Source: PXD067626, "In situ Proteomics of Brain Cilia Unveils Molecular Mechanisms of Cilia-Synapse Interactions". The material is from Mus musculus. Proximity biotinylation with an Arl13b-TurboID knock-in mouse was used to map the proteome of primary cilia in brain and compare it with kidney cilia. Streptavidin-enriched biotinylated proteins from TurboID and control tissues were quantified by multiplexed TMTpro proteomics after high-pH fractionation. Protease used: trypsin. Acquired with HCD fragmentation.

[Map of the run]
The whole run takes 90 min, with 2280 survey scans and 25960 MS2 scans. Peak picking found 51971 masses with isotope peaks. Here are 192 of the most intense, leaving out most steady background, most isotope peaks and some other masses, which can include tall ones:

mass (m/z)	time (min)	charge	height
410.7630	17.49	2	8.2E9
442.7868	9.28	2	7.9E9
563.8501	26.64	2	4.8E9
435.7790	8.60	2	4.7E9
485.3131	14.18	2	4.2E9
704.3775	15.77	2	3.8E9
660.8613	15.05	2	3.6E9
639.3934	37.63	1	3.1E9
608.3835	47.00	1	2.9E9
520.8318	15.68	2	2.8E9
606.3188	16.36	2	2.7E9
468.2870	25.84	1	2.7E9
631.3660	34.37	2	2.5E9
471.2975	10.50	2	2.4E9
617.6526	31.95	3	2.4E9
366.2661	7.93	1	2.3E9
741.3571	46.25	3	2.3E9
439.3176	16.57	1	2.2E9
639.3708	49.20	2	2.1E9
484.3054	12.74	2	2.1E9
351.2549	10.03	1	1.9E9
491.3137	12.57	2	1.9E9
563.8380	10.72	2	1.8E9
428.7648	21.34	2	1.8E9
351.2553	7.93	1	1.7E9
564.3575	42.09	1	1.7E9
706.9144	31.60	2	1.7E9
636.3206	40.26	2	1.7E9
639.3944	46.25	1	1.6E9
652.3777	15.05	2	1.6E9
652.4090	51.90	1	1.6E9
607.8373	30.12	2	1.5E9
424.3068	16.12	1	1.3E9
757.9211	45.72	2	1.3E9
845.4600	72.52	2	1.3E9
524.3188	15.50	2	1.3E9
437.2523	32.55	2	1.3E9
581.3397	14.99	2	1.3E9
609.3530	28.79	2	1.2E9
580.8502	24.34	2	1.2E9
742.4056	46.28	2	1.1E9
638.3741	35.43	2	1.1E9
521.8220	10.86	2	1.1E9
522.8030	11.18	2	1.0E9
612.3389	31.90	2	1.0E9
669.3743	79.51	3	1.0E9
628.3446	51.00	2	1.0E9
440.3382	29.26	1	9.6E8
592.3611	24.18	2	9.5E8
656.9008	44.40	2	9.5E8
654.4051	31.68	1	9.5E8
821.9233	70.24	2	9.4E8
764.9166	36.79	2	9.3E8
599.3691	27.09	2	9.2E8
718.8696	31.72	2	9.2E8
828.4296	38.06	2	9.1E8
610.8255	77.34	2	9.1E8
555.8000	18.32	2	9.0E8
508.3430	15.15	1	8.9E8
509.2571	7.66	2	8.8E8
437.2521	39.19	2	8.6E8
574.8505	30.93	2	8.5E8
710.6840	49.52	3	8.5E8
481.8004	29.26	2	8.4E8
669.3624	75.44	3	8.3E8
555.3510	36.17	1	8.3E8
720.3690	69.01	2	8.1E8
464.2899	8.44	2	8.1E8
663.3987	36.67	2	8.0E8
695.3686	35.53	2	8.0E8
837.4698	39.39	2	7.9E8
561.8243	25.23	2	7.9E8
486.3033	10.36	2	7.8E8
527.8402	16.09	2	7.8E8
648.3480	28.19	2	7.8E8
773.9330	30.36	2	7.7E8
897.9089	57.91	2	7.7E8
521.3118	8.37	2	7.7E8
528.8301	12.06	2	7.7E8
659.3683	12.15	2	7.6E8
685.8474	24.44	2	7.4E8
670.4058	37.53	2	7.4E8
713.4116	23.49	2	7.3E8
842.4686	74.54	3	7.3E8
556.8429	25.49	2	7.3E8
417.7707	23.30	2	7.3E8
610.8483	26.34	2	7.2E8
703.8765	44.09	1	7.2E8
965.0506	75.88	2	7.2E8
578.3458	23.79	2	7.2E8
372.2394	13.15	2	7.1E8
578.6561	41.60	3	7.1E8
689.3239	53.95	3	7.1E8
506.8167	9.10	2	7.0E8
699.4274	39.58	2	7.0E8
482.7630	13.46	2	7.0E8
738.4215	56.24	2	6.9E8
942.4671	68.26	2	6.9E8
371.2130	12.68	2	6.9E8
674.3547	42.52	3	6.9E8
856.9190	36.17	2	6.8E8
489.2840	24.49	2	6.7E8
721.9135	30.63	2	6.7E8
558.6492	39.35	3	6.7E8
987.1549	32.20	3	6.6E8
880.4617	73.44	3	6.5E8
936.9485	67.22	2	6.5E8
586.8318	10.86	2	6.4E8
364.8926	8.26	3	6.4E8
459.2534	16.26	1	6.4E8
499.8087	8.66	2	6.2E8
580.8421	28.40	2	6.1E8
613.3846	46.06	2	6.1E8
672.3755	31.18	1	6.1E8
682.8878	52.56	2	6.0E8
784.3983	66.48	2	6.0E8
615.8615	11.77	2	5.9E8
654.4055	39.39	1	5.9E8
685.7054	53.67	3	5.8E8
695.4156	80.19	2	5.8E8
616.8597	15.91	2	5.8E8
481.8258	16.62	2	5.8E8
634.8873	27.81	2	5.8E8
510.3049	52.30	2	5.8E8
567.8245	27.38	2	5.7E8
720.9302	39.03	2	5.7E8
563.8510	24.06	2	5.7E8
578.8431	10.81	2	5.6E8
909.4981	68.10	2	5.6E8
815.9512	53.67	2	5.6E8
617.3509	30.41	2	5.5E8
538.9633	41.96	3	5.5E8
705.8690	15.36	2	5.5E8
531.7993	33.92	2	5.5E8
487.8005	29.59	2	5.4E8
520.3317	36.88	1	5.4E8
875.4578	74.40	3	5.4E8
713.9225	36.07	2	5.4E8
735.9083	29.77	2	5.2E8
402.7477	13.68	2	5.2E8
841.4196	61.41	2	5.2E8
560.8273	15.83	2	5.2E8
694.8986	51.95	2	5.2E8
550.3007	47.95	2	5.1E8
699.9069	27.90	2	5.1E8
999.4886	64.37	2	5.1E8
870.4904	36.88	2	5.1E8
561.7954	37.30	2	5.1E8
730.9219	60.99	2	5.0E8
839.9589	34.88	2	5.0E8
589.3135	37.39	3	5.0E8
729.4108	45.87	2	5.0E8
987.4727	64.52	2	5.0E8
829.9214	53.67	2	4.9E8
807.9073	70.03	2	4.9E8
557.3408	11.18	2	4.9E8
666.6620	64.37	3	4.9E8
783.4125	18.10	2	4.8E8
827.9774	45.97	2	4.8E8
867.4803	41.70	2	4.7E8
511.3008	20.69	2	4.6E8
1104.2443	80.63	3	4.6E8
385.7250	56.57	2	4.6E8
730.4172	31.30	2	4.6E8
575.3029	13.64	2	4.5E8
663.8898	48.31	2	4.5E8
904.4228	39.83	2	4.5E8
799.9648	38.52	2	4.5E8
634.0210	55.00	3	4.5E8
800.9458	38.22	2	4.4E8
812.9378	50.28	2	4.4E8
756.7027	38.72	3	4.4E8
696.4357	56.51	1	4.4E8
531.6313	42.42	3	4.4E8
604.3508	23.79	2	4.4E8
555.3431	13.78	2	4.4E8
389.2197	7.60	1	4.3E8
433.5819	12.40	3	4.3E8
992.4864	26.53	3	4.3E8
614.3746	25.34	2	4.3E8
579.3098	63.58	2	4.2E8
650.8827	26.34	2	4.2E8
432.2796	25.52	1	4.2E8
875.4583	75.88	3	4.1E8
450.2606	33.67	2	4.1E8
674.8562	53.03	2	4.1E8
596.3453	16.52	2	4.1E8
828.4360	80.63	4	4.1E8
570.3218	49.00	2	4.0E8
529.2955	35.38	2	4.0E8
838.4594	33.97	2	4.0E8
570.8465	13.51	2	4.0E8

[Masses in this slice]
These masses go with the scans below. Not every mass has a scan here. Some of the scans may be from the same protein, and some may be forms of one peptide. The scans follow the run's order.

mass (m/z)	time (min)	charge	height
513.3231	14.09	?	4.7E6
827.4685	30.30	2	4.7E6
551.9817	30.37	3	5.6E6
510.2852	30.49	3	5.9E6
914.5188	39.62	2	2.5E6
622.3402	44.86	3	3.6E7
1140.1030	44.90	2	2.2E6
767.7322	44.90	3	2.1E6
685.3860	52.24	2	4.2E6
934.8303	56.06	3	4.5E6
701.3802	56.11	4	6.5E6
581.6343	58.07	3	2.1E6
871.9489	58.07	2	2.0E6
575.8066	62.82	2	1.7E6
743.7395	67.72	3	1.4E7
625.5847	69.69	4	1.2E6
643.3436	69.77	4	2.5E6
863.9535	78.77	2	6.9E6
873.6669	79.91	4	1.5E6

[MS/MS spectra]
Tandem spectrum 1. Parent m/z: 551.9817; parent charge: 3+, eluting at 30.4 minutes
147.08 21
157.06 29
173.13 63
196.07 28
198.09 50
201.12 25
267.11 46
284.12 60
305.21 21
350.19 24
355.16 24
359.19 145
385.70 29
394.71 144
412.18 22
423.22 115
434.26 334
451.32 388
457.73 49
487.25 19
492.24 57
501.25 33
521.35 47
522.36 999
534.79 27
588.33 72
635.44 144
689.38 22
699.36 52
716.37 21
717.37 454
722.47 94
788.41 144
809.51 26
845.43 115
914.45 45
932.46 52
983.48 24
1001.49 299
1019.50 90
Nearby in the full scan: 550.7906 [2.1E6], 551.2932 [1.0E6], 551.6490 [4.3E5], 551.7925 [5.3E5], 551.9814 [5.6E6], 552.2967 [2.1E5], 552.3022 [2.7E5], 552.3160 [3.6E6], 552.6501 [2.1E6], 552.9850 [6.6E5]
Peptide matches:
1. (tmtpro)-EPGEAGSSIAK(tmtpro) (secure, 99%)
From: Tubulin-specific chaperone D (Tbcd, Q8BYA0)
Ion assignments:
173.13: internal SI-CO
201.12: internal SI
284.12: internal PGE
305.21: cleaved tag
355.16: internal PGEA
359.19: internal SSIA
412.18: internal PGEAG
434.26: b1
451.32: y1
522.36: y2
588.33: b3
635.44: y3
689.38: a4
699.36: b4-H2O
717.37: b4
722.47: y4
788.41: b5
809.51: y5
845.43: b6
914.45: b7-H2O
932.46: b7
1001.49: b8-H2O
1019.50: b8

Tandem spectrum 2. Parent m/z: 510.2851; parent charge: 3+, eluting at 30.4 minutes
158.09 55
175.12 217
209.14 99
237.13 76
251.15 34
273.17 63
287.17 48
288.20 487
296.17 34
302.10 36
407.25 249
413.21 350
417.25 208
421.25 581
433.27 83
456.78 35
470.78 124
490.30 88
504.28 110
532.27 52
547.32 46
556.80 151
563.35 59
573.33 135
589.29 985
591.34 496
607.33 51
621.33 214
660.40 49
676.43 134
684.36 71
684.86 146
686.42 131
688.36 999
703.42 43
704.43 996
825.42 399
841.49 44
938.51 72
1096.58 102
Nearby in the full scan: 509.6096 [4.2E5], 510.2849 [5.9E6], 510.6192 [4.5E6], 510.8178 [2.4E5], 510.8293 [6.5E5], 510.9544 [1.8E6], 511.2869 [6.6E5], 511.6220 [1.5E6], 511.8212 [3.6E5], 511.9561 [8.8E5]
Peptide matches:
1. (tmtpro)-QGTLHVGDEIR (secure, 99%)
From: Peripheral plasma membrane protein CASK (Cask, O70589)
Ion assignments:
158.09: y1-NH3
175.12: y1
209.14: internal HV-CO
237.13: internal HV
251.15: internal LH
288.20: y2
302.10: internal GDE
413.21: y7^2
417.25: y3
421.25: b5^2
433.27: b1
470.78: b6^2
490.30: b2
504.28: precursor-H2O^3
532.27: y4
556.80: b8^2
563.35: a3
573.33: b3-H2O
589.29: y5
591.34: b3
621.33: b9^2
676.43: a4
686.42: b4-H2O
688.36: y6
704.43: b4
825.42: y7
841.49: b5
938.51: y8
1096.58: y10

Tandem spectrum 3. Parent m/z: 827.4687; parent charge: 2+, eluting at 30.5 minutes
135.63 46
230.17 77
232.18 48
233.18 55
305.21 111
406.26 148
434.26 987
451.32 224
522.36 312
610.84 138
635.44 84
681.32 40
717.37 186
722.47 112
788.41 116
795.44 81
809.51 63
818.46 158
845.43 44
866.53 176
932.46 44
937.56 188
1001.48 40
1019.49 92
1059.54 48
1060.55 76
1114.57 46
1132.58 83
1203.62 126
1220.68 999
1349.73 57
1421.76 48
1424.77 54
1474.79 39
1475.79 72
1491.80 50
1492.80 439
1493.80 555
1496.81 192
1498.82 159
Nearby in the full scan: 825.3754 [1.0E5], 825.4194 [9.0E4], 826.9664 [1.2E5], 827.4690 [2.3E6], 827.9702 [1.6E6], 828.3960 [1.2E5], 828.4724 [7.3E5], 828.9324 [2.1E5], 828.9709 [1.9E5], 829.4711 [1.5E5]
Same neutral mass as scan 1, at another charge and at about the same time. The peaks in common include that scan's b6, b7, b8, y1, y2, y3, y4 and y5.
Peptide matches:
1. (tmtpro)-EPGEAGSSIAK(tmtpro) (secure, 99%)
From: Tubulin-specific chaperone D (Tbcd, Q8BYA0)
Ion assignments:
305.21: cleaved tag
406.26: a1
434.26: b1
451.32: y1
522.36: y2
610.84: y10^2
635.44: y3
717.37: b4
722.47: y4
788.41: b5
809.51: y5
818.46: precursor-H2O^2
845.43: b6
866.53: y6
932.46: b7
937.56: y7
1001.48: b8-H2O
1019.49: b8
1114.57: b9-H2O
1132.58: b9
1203.62: b10
1220.68: y10

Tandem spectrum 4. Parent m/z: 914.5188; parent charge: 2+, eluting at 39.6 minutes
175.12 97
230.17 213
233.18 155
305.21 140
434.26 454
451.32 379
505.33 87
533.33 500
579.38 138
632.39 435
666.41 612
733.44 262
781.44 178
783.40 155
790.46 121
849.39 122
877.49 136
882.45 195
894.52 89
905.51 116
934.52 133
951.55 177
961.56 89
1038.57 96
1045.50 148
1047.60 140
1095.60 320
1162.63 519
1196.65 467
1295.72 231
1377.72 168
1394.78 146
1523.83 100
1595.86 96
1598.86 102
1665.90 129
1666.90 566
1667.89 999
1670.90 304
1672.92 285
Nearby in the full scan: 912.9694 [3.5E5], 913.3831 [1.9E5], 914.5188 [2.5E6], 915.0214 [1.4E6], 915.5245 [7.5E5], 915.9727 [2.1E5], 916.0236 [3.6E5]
Peptide matches:
1. (tmtpro)-EVVTGSGLDSQK(tmtpro) (secure, 99%)
From: Cytoplasmic FMR1-interacting protein 2 (Cyfip2, Q5SQX6)
Ion assignments:
305.21: cleaved tag
434.26: b1
451.32: y1
505.33: a2
533.33: b2
579.38: y2
632.39: b3
666.41: y3
733.44: b4
781.44: y4
790.46: b5
877.49: b6
894.52: y5
905.51: precursor-H2O^2
934.52: b7
951.55: y6
1038.57: y7
1047.60: b8
1095.60: y8
1162.63: b9
1196.65: y9
1295.72: y10
1377.72: b11
1394.78: y11

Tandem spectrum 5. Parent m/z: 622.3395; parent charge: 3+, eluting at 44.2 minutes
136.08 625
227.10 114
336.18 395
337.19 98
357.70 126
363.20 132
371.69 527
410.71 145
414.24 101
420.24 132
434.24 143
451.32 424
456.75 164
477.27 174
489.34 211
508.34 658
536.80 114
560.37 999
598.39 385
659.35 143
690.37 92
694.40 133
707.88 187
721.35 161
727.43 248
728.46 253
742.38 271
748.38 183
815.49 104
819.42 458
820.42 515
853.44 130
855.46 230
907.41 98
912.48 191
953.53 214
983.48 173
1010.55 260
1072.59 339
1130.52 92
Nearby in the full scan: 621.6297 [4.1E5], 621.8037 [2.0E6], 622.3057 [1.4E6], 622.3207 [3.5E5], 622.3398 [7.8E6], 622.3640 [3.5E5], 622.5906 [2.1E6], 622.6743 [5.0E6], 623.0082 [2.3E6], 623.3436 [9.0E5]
Peptide matches:
1. (tmtpro)-DHGGALGPEEFK(tmtpro) (secure, 99%)
From: Alpha-actinin-4 (Actn4, P57780)
Ion assignments:
336.18: b4^2
371.69: b5^2
420.24: b1
451.32: y1
456.75: b7^2
477.27: y5^2
598.39: y2
727.43: y3
742.38: b5
855.46: b6
912.48: b7
953.53: y5
1010.55: y6

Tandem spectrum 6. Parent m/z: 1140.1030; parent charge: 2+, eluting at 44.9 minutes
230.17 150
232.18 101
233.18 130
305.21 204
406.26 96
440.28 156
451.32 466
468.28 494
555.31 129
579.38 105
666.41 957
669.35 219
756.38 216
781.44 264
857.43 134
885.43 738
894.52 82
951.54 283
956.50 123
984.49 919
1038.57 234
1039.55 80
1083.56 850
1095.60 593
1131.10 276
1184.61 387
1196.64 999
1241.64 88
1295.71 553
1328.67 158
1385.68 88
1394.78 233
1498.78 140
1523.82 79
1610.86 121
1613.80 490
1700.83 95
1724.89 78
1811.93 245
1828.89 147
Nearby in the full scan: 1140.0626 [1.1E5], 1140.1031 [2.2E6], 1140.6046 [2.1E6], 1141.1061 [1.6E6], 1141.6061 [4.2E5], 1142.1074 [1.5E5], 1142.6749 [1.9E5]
Against scan 4, this peptide measures about 451.17 Da heavier. Recurring here: that scan's y4, y5, y6, y7, y8, y9, y10 and y11. Moved by the same mass: that scan's b1 to 885.43 (b5 here), b2 to 984.49 (b6 here), b3 to 1083.56 (b7 here), b4 to 1184.61 (b8 here), b5 to 1241.64 (b9 here).
Peptide matches:
1. (tmtpro)-YSNSEVVTGSGLDSQK(tmtpro) (secure, 99%)
From: Cytoplasmic FMR1-interacting protein 2 (Cyfip2, Q5SQX6)
Ion assignments:
305.21: cleaved tag
440.28: a1
451.32: y1
468.28: b1
555.31: b2
579.38: y2
666.41: y3
669.35: b3
756.38: b4
781.44: y4
857.43: a5
885.43: b5
894.52: y5
951.54: y6
956.50: a6
984.49: b6
1038.57: y7
1083.56: b7
1095.60: y8
1131.10: precursor-H2O^2
1184.61: b8
1196.64: y9
1241.64: b9
1295.71: y10
1328.67: b10
1385.68: b11
1394.78: y11
1498.78: b12
1523.82: y12
1610.86: y13
1613.80: b13
1700.83: b14
1724.89: y14
1811.93: y15
1828.89: b15

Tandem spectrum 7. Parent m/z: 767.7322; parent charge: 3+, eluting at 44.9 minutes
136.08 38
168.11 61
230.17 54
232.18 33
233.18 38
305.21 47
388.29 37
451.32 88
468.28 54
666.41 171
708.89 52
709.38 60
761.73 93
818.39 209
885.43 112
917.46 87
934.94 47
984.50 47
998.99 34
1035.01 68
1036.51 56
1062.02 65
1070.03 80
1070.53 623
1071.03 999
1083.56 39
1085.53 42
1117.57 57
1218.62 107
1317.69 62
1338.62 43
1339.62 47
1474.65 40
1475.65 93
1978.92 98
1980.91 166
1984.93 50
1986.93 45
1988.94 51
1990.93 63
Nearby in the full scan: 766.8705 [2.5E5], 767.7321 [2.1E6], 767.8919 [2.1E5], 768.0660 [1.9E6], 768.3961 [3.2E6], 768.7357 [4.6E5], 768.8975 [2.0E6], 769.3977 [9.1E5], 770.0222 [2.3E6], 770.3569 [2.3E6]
Peptide matches:
1. (tmtpro)-YSNSEVVTGSGLDSQK(tmtpro) with a sodium ion in place of a proton (+21.982 Da); the site is not settled (uncertain, 40%)
From: Cytoplasmic FMR1-interacting protein 2 (Cyfip2, Q5SQX6), if the peptide is right
Ion assignments:
136.08: Imm-Y
305.21: cleaved tag
451.32: y1
468.28: b1
666.41: y3
708.89: y11^2
709.38: y11^2 13C
761.73: precursor-H2O^3
885.43: b5
917.46: y15^2
984.50: b6
1083.56: b7
1117.57: y8
1218.62: y9
1317.69: y10

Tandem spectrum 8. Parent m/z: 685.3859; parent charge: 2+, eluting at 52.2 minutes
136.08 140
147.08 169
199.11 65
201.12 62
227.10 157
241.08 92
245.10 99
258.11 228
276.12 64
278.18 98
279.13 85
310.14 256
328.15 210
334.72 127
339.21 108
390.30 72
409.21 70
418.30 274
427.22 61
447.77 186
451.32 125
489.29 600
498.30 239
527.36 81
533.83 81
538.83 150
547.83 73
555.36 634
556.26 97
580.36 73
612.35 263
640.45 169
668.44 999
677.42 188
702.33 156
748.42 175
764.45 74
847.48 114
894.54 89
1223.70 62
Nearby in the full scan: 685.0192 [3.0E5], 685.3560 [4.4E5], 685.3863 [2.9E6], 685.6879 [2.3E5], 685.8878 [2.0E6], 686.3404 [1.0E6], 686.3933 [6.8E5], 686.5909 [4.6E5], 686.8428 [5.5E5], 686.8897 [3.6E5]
Peptide matches:
1. (tmtpro)-IHLPETVEQ (secure, 99%)
From: Peripheral plasma membrane protein CASK (Cask, O70589)
Ion assignments:
147.08: y1
199.11: internal PE-CO
201.12: internal TV
227.10: internal PE
258.11: y2-H2O
276.12: y2
310.14: internal PET-H2O
328.15: internal PET
390.30: a1
418.30: b1
427.22: internal PETV
447.77: b5^2
489.29: b6-H2O^2
498.30: b6^2
527.36: a2
538.83: b7-H2O^2
547.83: b7^2
555.36: b2
556.26: internal PETVE
612.35: b8^2
640.45: a3
668.44: b3
702.33: y6
894.54: b5
1223.70: b8

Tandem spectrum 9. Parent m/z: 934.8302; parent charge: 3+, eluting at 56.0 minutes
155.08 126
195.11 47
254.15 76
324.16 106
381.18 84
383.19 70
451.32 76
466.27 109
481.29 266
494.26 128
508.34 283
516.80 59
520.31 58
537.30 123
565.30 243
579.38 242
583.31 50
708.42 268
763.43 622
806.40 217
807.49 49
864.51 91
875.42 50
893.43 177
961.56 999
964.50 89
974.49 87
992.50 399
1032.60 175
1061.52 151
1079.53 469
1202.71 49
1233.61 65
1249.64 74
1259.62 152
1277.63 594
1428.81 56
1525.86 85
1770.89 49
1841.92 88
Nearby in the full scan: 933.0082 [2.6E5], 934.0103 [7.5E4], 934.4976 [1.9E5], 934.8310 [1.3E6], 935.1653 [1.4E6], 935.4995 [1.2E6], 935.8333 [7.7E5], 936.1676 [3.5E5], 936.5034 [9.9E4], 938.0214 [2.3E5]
Peptide matches:
1. (tmtpro)-SQGGGDSVSPTPPEGLAPGVEAGK(tmtpro) (secure, 99%)
From: Active breakpoint cluster region-related protein (Abr, Q5SSL4)
Ion assignments:
155.08: internal PG
195.11: internal PP
254.15: internal PGV
324.16: internal PPE
381.18: internal PPEG
383.19: internal SPTP
451.32: y1
481.29: y7^2
494.26: internal PPEGL
508.34: y2
516.80: y8^2
520.31: b2
565.30: internal PPEGLA
579.38: y3
708.42: y4
763.43: y13^2
806.40: b6
807.49: y5
864.51: y6
875.42: b7-H2O
893.43: b7
961.56: y7
964.50: a8
974.49: b8-H2O
992.50: b8
1032.60: y8
1061.52: b9-H2O
1079.53: b9
1202.71: y10
1249.64: a11
1259.62: b11-H2O
1277.63: b11
1428.81: y12
1525.86: y13
1770.89: b16
1841.92: b17

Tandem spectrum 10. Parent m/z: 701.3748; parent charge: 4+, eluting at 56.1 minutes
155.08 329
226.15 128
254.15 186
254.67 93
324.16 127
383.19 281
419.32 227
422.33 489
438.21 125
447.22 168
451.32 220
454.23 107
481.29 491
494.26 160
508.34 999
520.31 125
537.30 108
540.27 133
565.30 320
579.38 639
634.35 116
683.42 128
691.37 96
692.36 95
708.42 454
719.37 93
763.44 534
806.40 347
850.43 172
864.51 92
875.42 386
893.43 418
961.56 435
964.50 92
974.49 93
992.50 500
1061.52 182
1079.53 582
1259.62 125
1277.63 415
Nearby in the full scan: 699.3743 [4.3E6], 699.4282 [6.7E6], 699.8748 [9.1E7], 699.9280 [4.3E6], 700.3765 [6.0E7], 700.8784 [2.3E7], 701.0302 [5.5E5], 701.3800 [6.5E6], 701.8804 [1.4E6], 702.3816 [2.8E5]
The same neutral mass as scan 9, at another charge and at about the same time. Shared peaks include that scan's y1, y2, y3, y4, y6, y7, y7^2 and y13^2.
Peptide matches:
1. (tmtpro)-SQGGGDSVSPTPPEGLAPGVEAGK(tmtpro) (secure, 99%)
From: Active breakpoint cluster region-related protein (Abr, Q5SSL4)
Ion assignments:
155.08: internal PG
254.15: internal PGV
254.67: y2^2
324.16: internal PPE
383.19: internal SPTP
451.32: y1
454.23: internal PGVEA
481.29: y7^2
494.26: internal PPEGL
508.34: y2
520.31: b2
565.30: internal PPEGLA
579.38: y3
634.35: b4
691.37: b5
708.42: y4
763.44: y13^2
806.40: b6
864.51: y6
875.42: b7-H2O
893.43: b7
961.56: y7
964.50: a8
974.49: b8-H2O
992.50: b8
1061.52: b9-H2O
1079.53: b9
1259.62: b11-H2O
1277.63: b11

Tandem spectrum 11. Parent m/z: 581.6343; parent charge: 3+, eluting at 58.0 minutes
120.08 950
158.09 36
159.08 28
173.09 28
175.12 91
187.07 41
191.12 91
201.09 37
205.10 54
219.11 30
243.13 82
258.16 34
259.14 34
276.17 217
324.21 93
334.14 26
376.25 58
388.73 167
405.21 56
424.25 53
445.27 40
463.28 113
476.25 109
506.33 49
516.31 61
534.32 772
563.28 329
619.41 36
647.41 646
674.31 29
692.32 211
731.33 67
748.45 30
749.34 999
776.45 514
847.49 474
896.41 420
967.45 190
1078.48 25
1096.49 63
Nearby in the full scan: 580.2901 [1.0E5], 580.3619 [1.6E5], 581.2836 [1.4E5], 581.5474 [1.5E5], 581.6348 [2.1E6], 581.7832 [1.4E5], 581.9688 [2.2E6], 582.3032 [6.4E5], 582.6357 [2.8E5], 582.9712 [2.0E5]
Peptide matches:
1. (tmtpro)-ASALEAFGESAETR (secure, 99%)
From: Tubulin-specific chaperone D (Tbcd, Q8BYA0)
Ion assignments:
120.08: Imm-F
158.09: y1-NH3
159.08: internal SA
173.09: internal EA-CO
175.12: y1
187.07: internal GE
191.12: internal AF-CO
201.09: internal EA
205.10: internal FG
219.11: internal AF
243.13: internal LE
258.16: y2-H2O
259.14: y2-NH3
276.17: y2
334.14: internal FGE
376.25: b1
405.21: y3
445.27: b2-H2O
463.28: b2
476.25: y4
506.33: a3
516.31: b3-H2O
534.32: b3
563.28: y5
619.41: a4
647.41: b4
674.31: y6-H2O
692.32: y6
731.33: y7-H2O
748.45: a5
749.34: y7
776.45: b5
847.49: b6
896.41: y8
967.45: y9
1078.48: y10-H2O
1096.49: y10

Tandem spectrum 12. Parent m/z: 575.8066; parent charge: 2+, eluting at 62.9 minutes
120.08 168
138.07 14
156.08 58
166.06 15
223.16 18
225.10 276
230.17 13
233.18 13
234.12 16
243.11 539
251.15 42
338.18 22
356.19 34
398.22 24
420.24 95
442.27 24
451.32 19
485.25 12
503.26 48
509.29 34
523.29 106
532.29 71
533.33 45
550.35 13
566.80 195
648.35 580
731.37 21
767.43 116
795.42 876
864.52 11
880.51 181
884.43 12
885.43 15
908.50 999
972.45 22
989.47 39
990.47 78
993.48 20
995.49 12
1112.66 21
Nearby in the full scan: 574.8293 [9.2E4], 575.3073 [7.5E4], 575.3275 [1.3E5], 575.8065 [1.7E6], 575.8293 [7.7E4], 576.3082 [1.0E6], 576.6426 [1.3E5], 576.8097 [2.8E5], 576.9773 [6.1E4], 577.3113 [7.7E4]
Peptide matches:
1. (tmtpro)-DLDFLHS (secure, 99%)
From: Peripheral plasma membrane protein CASK (Cask, O70589)
Ion assignments:
120.08: Imm-F
223.16: internal LH-CO
225.10: y2-H2O
243.11: y2
251.15: internal LH
338.18: y3-H2O
356.19: y3
398.22: internal FLH
420.24: b1
485.25: y4-H2O
503.26: y4
523.29: b6^2
533.33: b2
566.80: precursor-H2O^2
648.35: b3
731.37: y6
767.43: a4
795.42: b4
880.51: a5
908.50: b5

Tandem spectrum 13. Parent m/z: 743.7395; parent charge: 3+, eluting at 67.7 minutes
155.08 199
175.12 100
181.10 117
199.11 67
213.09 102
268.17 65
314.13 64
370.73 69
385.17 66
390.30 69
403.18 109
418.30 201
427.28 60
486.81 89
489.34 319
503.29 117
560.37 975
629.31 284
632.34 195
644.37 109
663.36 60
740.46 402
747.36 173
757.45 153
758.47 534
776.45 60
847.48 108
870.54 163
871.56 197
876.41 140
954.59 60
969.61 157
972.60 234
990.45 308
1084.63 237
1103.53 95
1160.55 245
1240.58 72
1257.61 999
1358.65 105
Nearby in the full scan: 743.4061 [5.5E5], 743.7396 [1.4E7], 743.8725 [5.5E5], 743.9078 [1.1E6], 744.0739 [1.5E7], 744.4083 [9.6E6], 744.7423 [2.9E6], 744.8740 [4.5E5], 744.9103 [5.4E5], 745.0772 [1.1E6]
Peptide matches:
1. (tmtpro)-IAAPTITPGLNEDESLQR (secure, 99%)
From: Peripheral plasma membrane protein CASK (Cask, O70589)
Ion assignments:
155.08: internal PG
175.12: y1
181.10: internal PT-H2O
199.11: internal PT
268.17: internal PGL
390.30: a1
418.30: b1
489.34: b2
503.29: y4
560.37: b3
629.31: y11^2
632.34: y5
740.46: b5-H2O
747.36: y6
758.47: b5
871.56: b6
876.41: y7
954.59: b7-H2O
972.60: b7
990.45: y8
1103.53: y9
1160.55: y10
1240.58: y11-NH3
1257.61: y11
1358.65: y12

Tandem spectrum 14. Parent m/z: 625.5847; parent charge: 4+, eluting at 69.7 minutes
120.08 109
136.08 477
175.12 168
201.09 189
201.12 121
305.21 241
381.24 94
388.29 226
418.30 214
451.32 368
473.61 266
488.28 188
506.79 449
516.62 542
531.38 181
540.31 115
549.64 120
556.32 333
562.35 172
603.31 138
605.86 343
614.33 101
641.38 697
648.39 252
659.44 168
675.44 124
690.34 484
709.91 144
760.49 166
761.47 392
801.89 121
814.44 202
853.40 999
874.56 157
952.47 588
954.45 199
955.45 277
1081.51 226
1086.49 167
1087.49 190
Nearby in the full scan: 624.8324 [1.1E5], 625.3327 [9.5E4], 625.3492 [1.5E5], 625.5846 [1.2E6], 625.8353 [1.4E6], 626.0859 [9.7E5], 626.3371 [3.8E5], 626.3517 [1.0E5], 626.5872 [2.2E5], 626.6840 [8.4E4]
Peptide matches:
1. (tmtpro)-LLQTHDVVAHEVYSDEALR (secure, 99%)
From: Peripheral plasma membrane protein CASK (Cask, O70589)
Ion assignments:
136.08: Imm-Y
175.12: y1
201.09: internal EA
305.21: cleaved tag
418.30: b1
473.61: b10^3
488.28: y4
506.79: b6^2
516.62: b11^3
531.38: b2
549.64: b12^3
556.32: b7^2
603.31: y5
605.86: b8^2
641.38: b9^2
659.44: b3
690.34: y6
709.91: b10^2
760.49: b4
801.89: y14^2
853.40: y7
952.47: y8
1081.51: y9

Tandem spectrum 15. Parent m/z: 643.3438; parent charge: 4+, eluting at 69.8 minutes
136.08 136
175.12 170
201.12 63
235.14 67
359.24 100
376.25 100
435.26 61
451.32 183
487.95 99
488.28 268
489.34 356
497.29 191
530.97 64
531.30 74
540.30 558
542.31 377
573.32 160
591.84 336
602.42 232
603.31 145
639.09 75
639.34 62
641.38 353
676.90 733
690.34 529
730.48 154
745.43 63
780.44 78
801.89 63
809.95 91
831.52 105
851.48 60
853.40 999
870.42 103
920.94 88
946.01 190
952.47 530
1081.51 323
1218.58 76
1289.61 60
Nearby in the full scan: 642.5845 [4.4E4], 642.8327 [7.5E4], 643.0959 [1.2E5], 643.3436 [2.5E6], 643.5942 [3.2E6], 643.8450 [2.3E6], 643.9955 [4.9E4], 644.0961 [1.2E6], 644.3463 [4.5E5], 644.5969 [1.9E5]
Against scan 14, this peptide measures about 71.04 Da heavier. Shared peaks include scan 14's y1, y4, y5, y6, y7, y8, y9 and y14^2. Shifted by that mass, divided by the ion's charge: that scan's b1 to 489.34 (b2 here), b2 to 602.42 (b3 here), b3 to 730.48 (b4 here), b4 to 831.52 (b5 here), b6^2 to 542.31 (b7^2 here).
Peptide matches:
1. (tmtpro)-ALLQTHDVVAHEVYSDEALR (secure, 99%)
From: Peripheral plasma membrane protein CASK (Cask, O70589)
Ion assignments:
136.08: Imm-Y
175.12: y1
359.24: y3
376.25: b1
488.28: y4
489.34: b2
497.29: b11^3
540.30: b12^3
542.31: b7^2
573.32: b13^3
591.84: b8^2
602.42: b3
603.31: y5
639.09: precursor-NH3^4
639.34: precursor-NH3^4 13C
641.38: b9^2
676.90: b10^2
690.34: y6
730.48: b4
745.43: b11^2
801.89: y14^2
809.95: b12^2
831.52: b5
853.40: y7
870.42: y15^2
920.94: y16^2
952.47: y8
1081.51: y9
1218.58: y10
1289.61: y11

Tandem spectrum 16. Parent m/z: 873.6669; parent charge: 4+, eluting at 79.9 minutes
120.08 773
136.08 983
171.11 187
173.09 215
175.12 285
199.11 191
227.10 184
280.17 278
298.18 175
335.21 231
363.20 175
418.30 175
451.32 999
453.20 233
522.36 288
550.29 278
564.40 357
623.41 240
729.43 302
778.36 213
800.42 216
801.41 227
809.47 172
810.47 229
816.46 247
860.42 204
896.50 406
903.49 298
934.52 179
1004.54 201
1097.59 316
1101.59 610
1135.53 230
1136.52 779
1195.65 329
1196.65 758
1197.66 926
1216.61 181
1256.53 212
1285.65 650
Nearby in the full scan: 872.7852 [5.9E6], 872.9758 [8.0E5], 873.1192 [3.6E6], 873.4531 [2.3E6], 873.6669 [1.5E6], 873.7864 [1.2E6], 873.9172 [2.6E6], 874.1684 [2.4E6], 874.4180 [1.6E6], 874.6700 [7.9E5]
Peptide matches:
1. (tmtpro)-FNSFYGDPPEELPDFSEDPTSSGLLAAER (probable, 90%)
From: Peripheral plasma membrane protein CASK (Cask, O70589)
Ion assignments:
120.08: Imm-F
136.08: Imm-Y
175.12: y1
280.17: y5^2
453.20: internal PPEE
729.43: y7
800.42: b4
816.46: y8
903.49: y9
1004.54: y10
1101.59: y11
1135.53: b7
1216.61: y12

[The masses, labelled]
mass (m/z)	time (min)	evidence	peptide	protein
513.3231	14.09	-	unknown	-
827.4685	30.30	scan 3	(tmtpro)-EPGEAGSSIAK(tmtpro)	Tbcd
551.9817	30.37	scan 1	(tmtpro)-EPGEAGSSIAK(tmtpro)	Tbcd
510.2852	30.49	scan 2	(tmtpro)-QGTLHVGDEIR	Cask
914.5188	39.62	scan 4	(tmtpro)-EVVTGSGLDSQK(tmtpro)	Cyfip2
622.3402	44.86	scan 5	(tmtpro)-DHGGALGPEEFK(tmtpro)	Actn4
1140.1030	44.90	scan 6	(tmtpro)-YSNSEVVTGSGLDSQK(tmtpro)	Cyfip2
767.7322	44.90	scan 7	(tmtpro)-YSNSEVVTGSGLDSQK(tmtpro) with a sodium ion in place of a proton (+21.982 Da); the site is not settled (only a guess)	Cyfip2, if the peptide is right
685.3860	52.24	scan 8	(tmtpro)-IHLPETVEQ	Cask
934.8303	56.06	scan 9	(tmtpro)-SQGGGDSVSPTPPEGLAPGVEAGK(tmtpro)	Abr
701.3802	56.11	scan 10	(tmtpro)-SQGGGDSVSPTPPEGLAPGVEAGK(tmtpro)	Abr
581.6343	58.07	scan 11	(tmtpro)-ASALEAFGESAETR	Tbcd
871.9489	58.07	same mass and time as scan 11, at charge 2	(tmtpro)-ASALEAFGESAETR	Tbcd
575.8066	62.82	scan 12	(tmtpro)-DLDFLHS	Cask
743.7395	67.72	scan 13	(tmtpro)-IAAPTITPGLNEDESLQR	Cask
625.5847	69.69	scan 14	(tmtpro)-LLQTHDVVAHEVYSDEALR	Cask
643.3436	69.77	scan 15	(tmtpro)-ALLQTHDVVAHEVYSDEALR	Cask
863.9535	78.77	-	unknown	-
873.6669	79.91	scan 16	(tmtpro)-FNSFYGDPPEELPDFSEDPTSSGLLAAER	Cask

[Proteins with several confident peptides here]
- Scans 1, 3 and 11: 2 peptides of Tubulin-specific chaperone D (Tbcd, Q8BYA0). These scans cover residues 24-37 and 746-756 of its 1196 residues.
- Scans 2, 8, 12, 13, 14, 15 and 16: 7 peptides of Peripheral plasma membrane protein CASK (Cask, O70589). These scans cover residues 286-294, 317-345, 367-373, 439-458, 527-537 and 857-874 of its 926 residues.
- Scans 4 and 6: 2 peptides of Cytoplasmic FMR1-interacting protein 2 (Cyfip2, Q5SQX6). These scans cover residues 366-381 of its 1253 residues. Scan 7 may belong here too.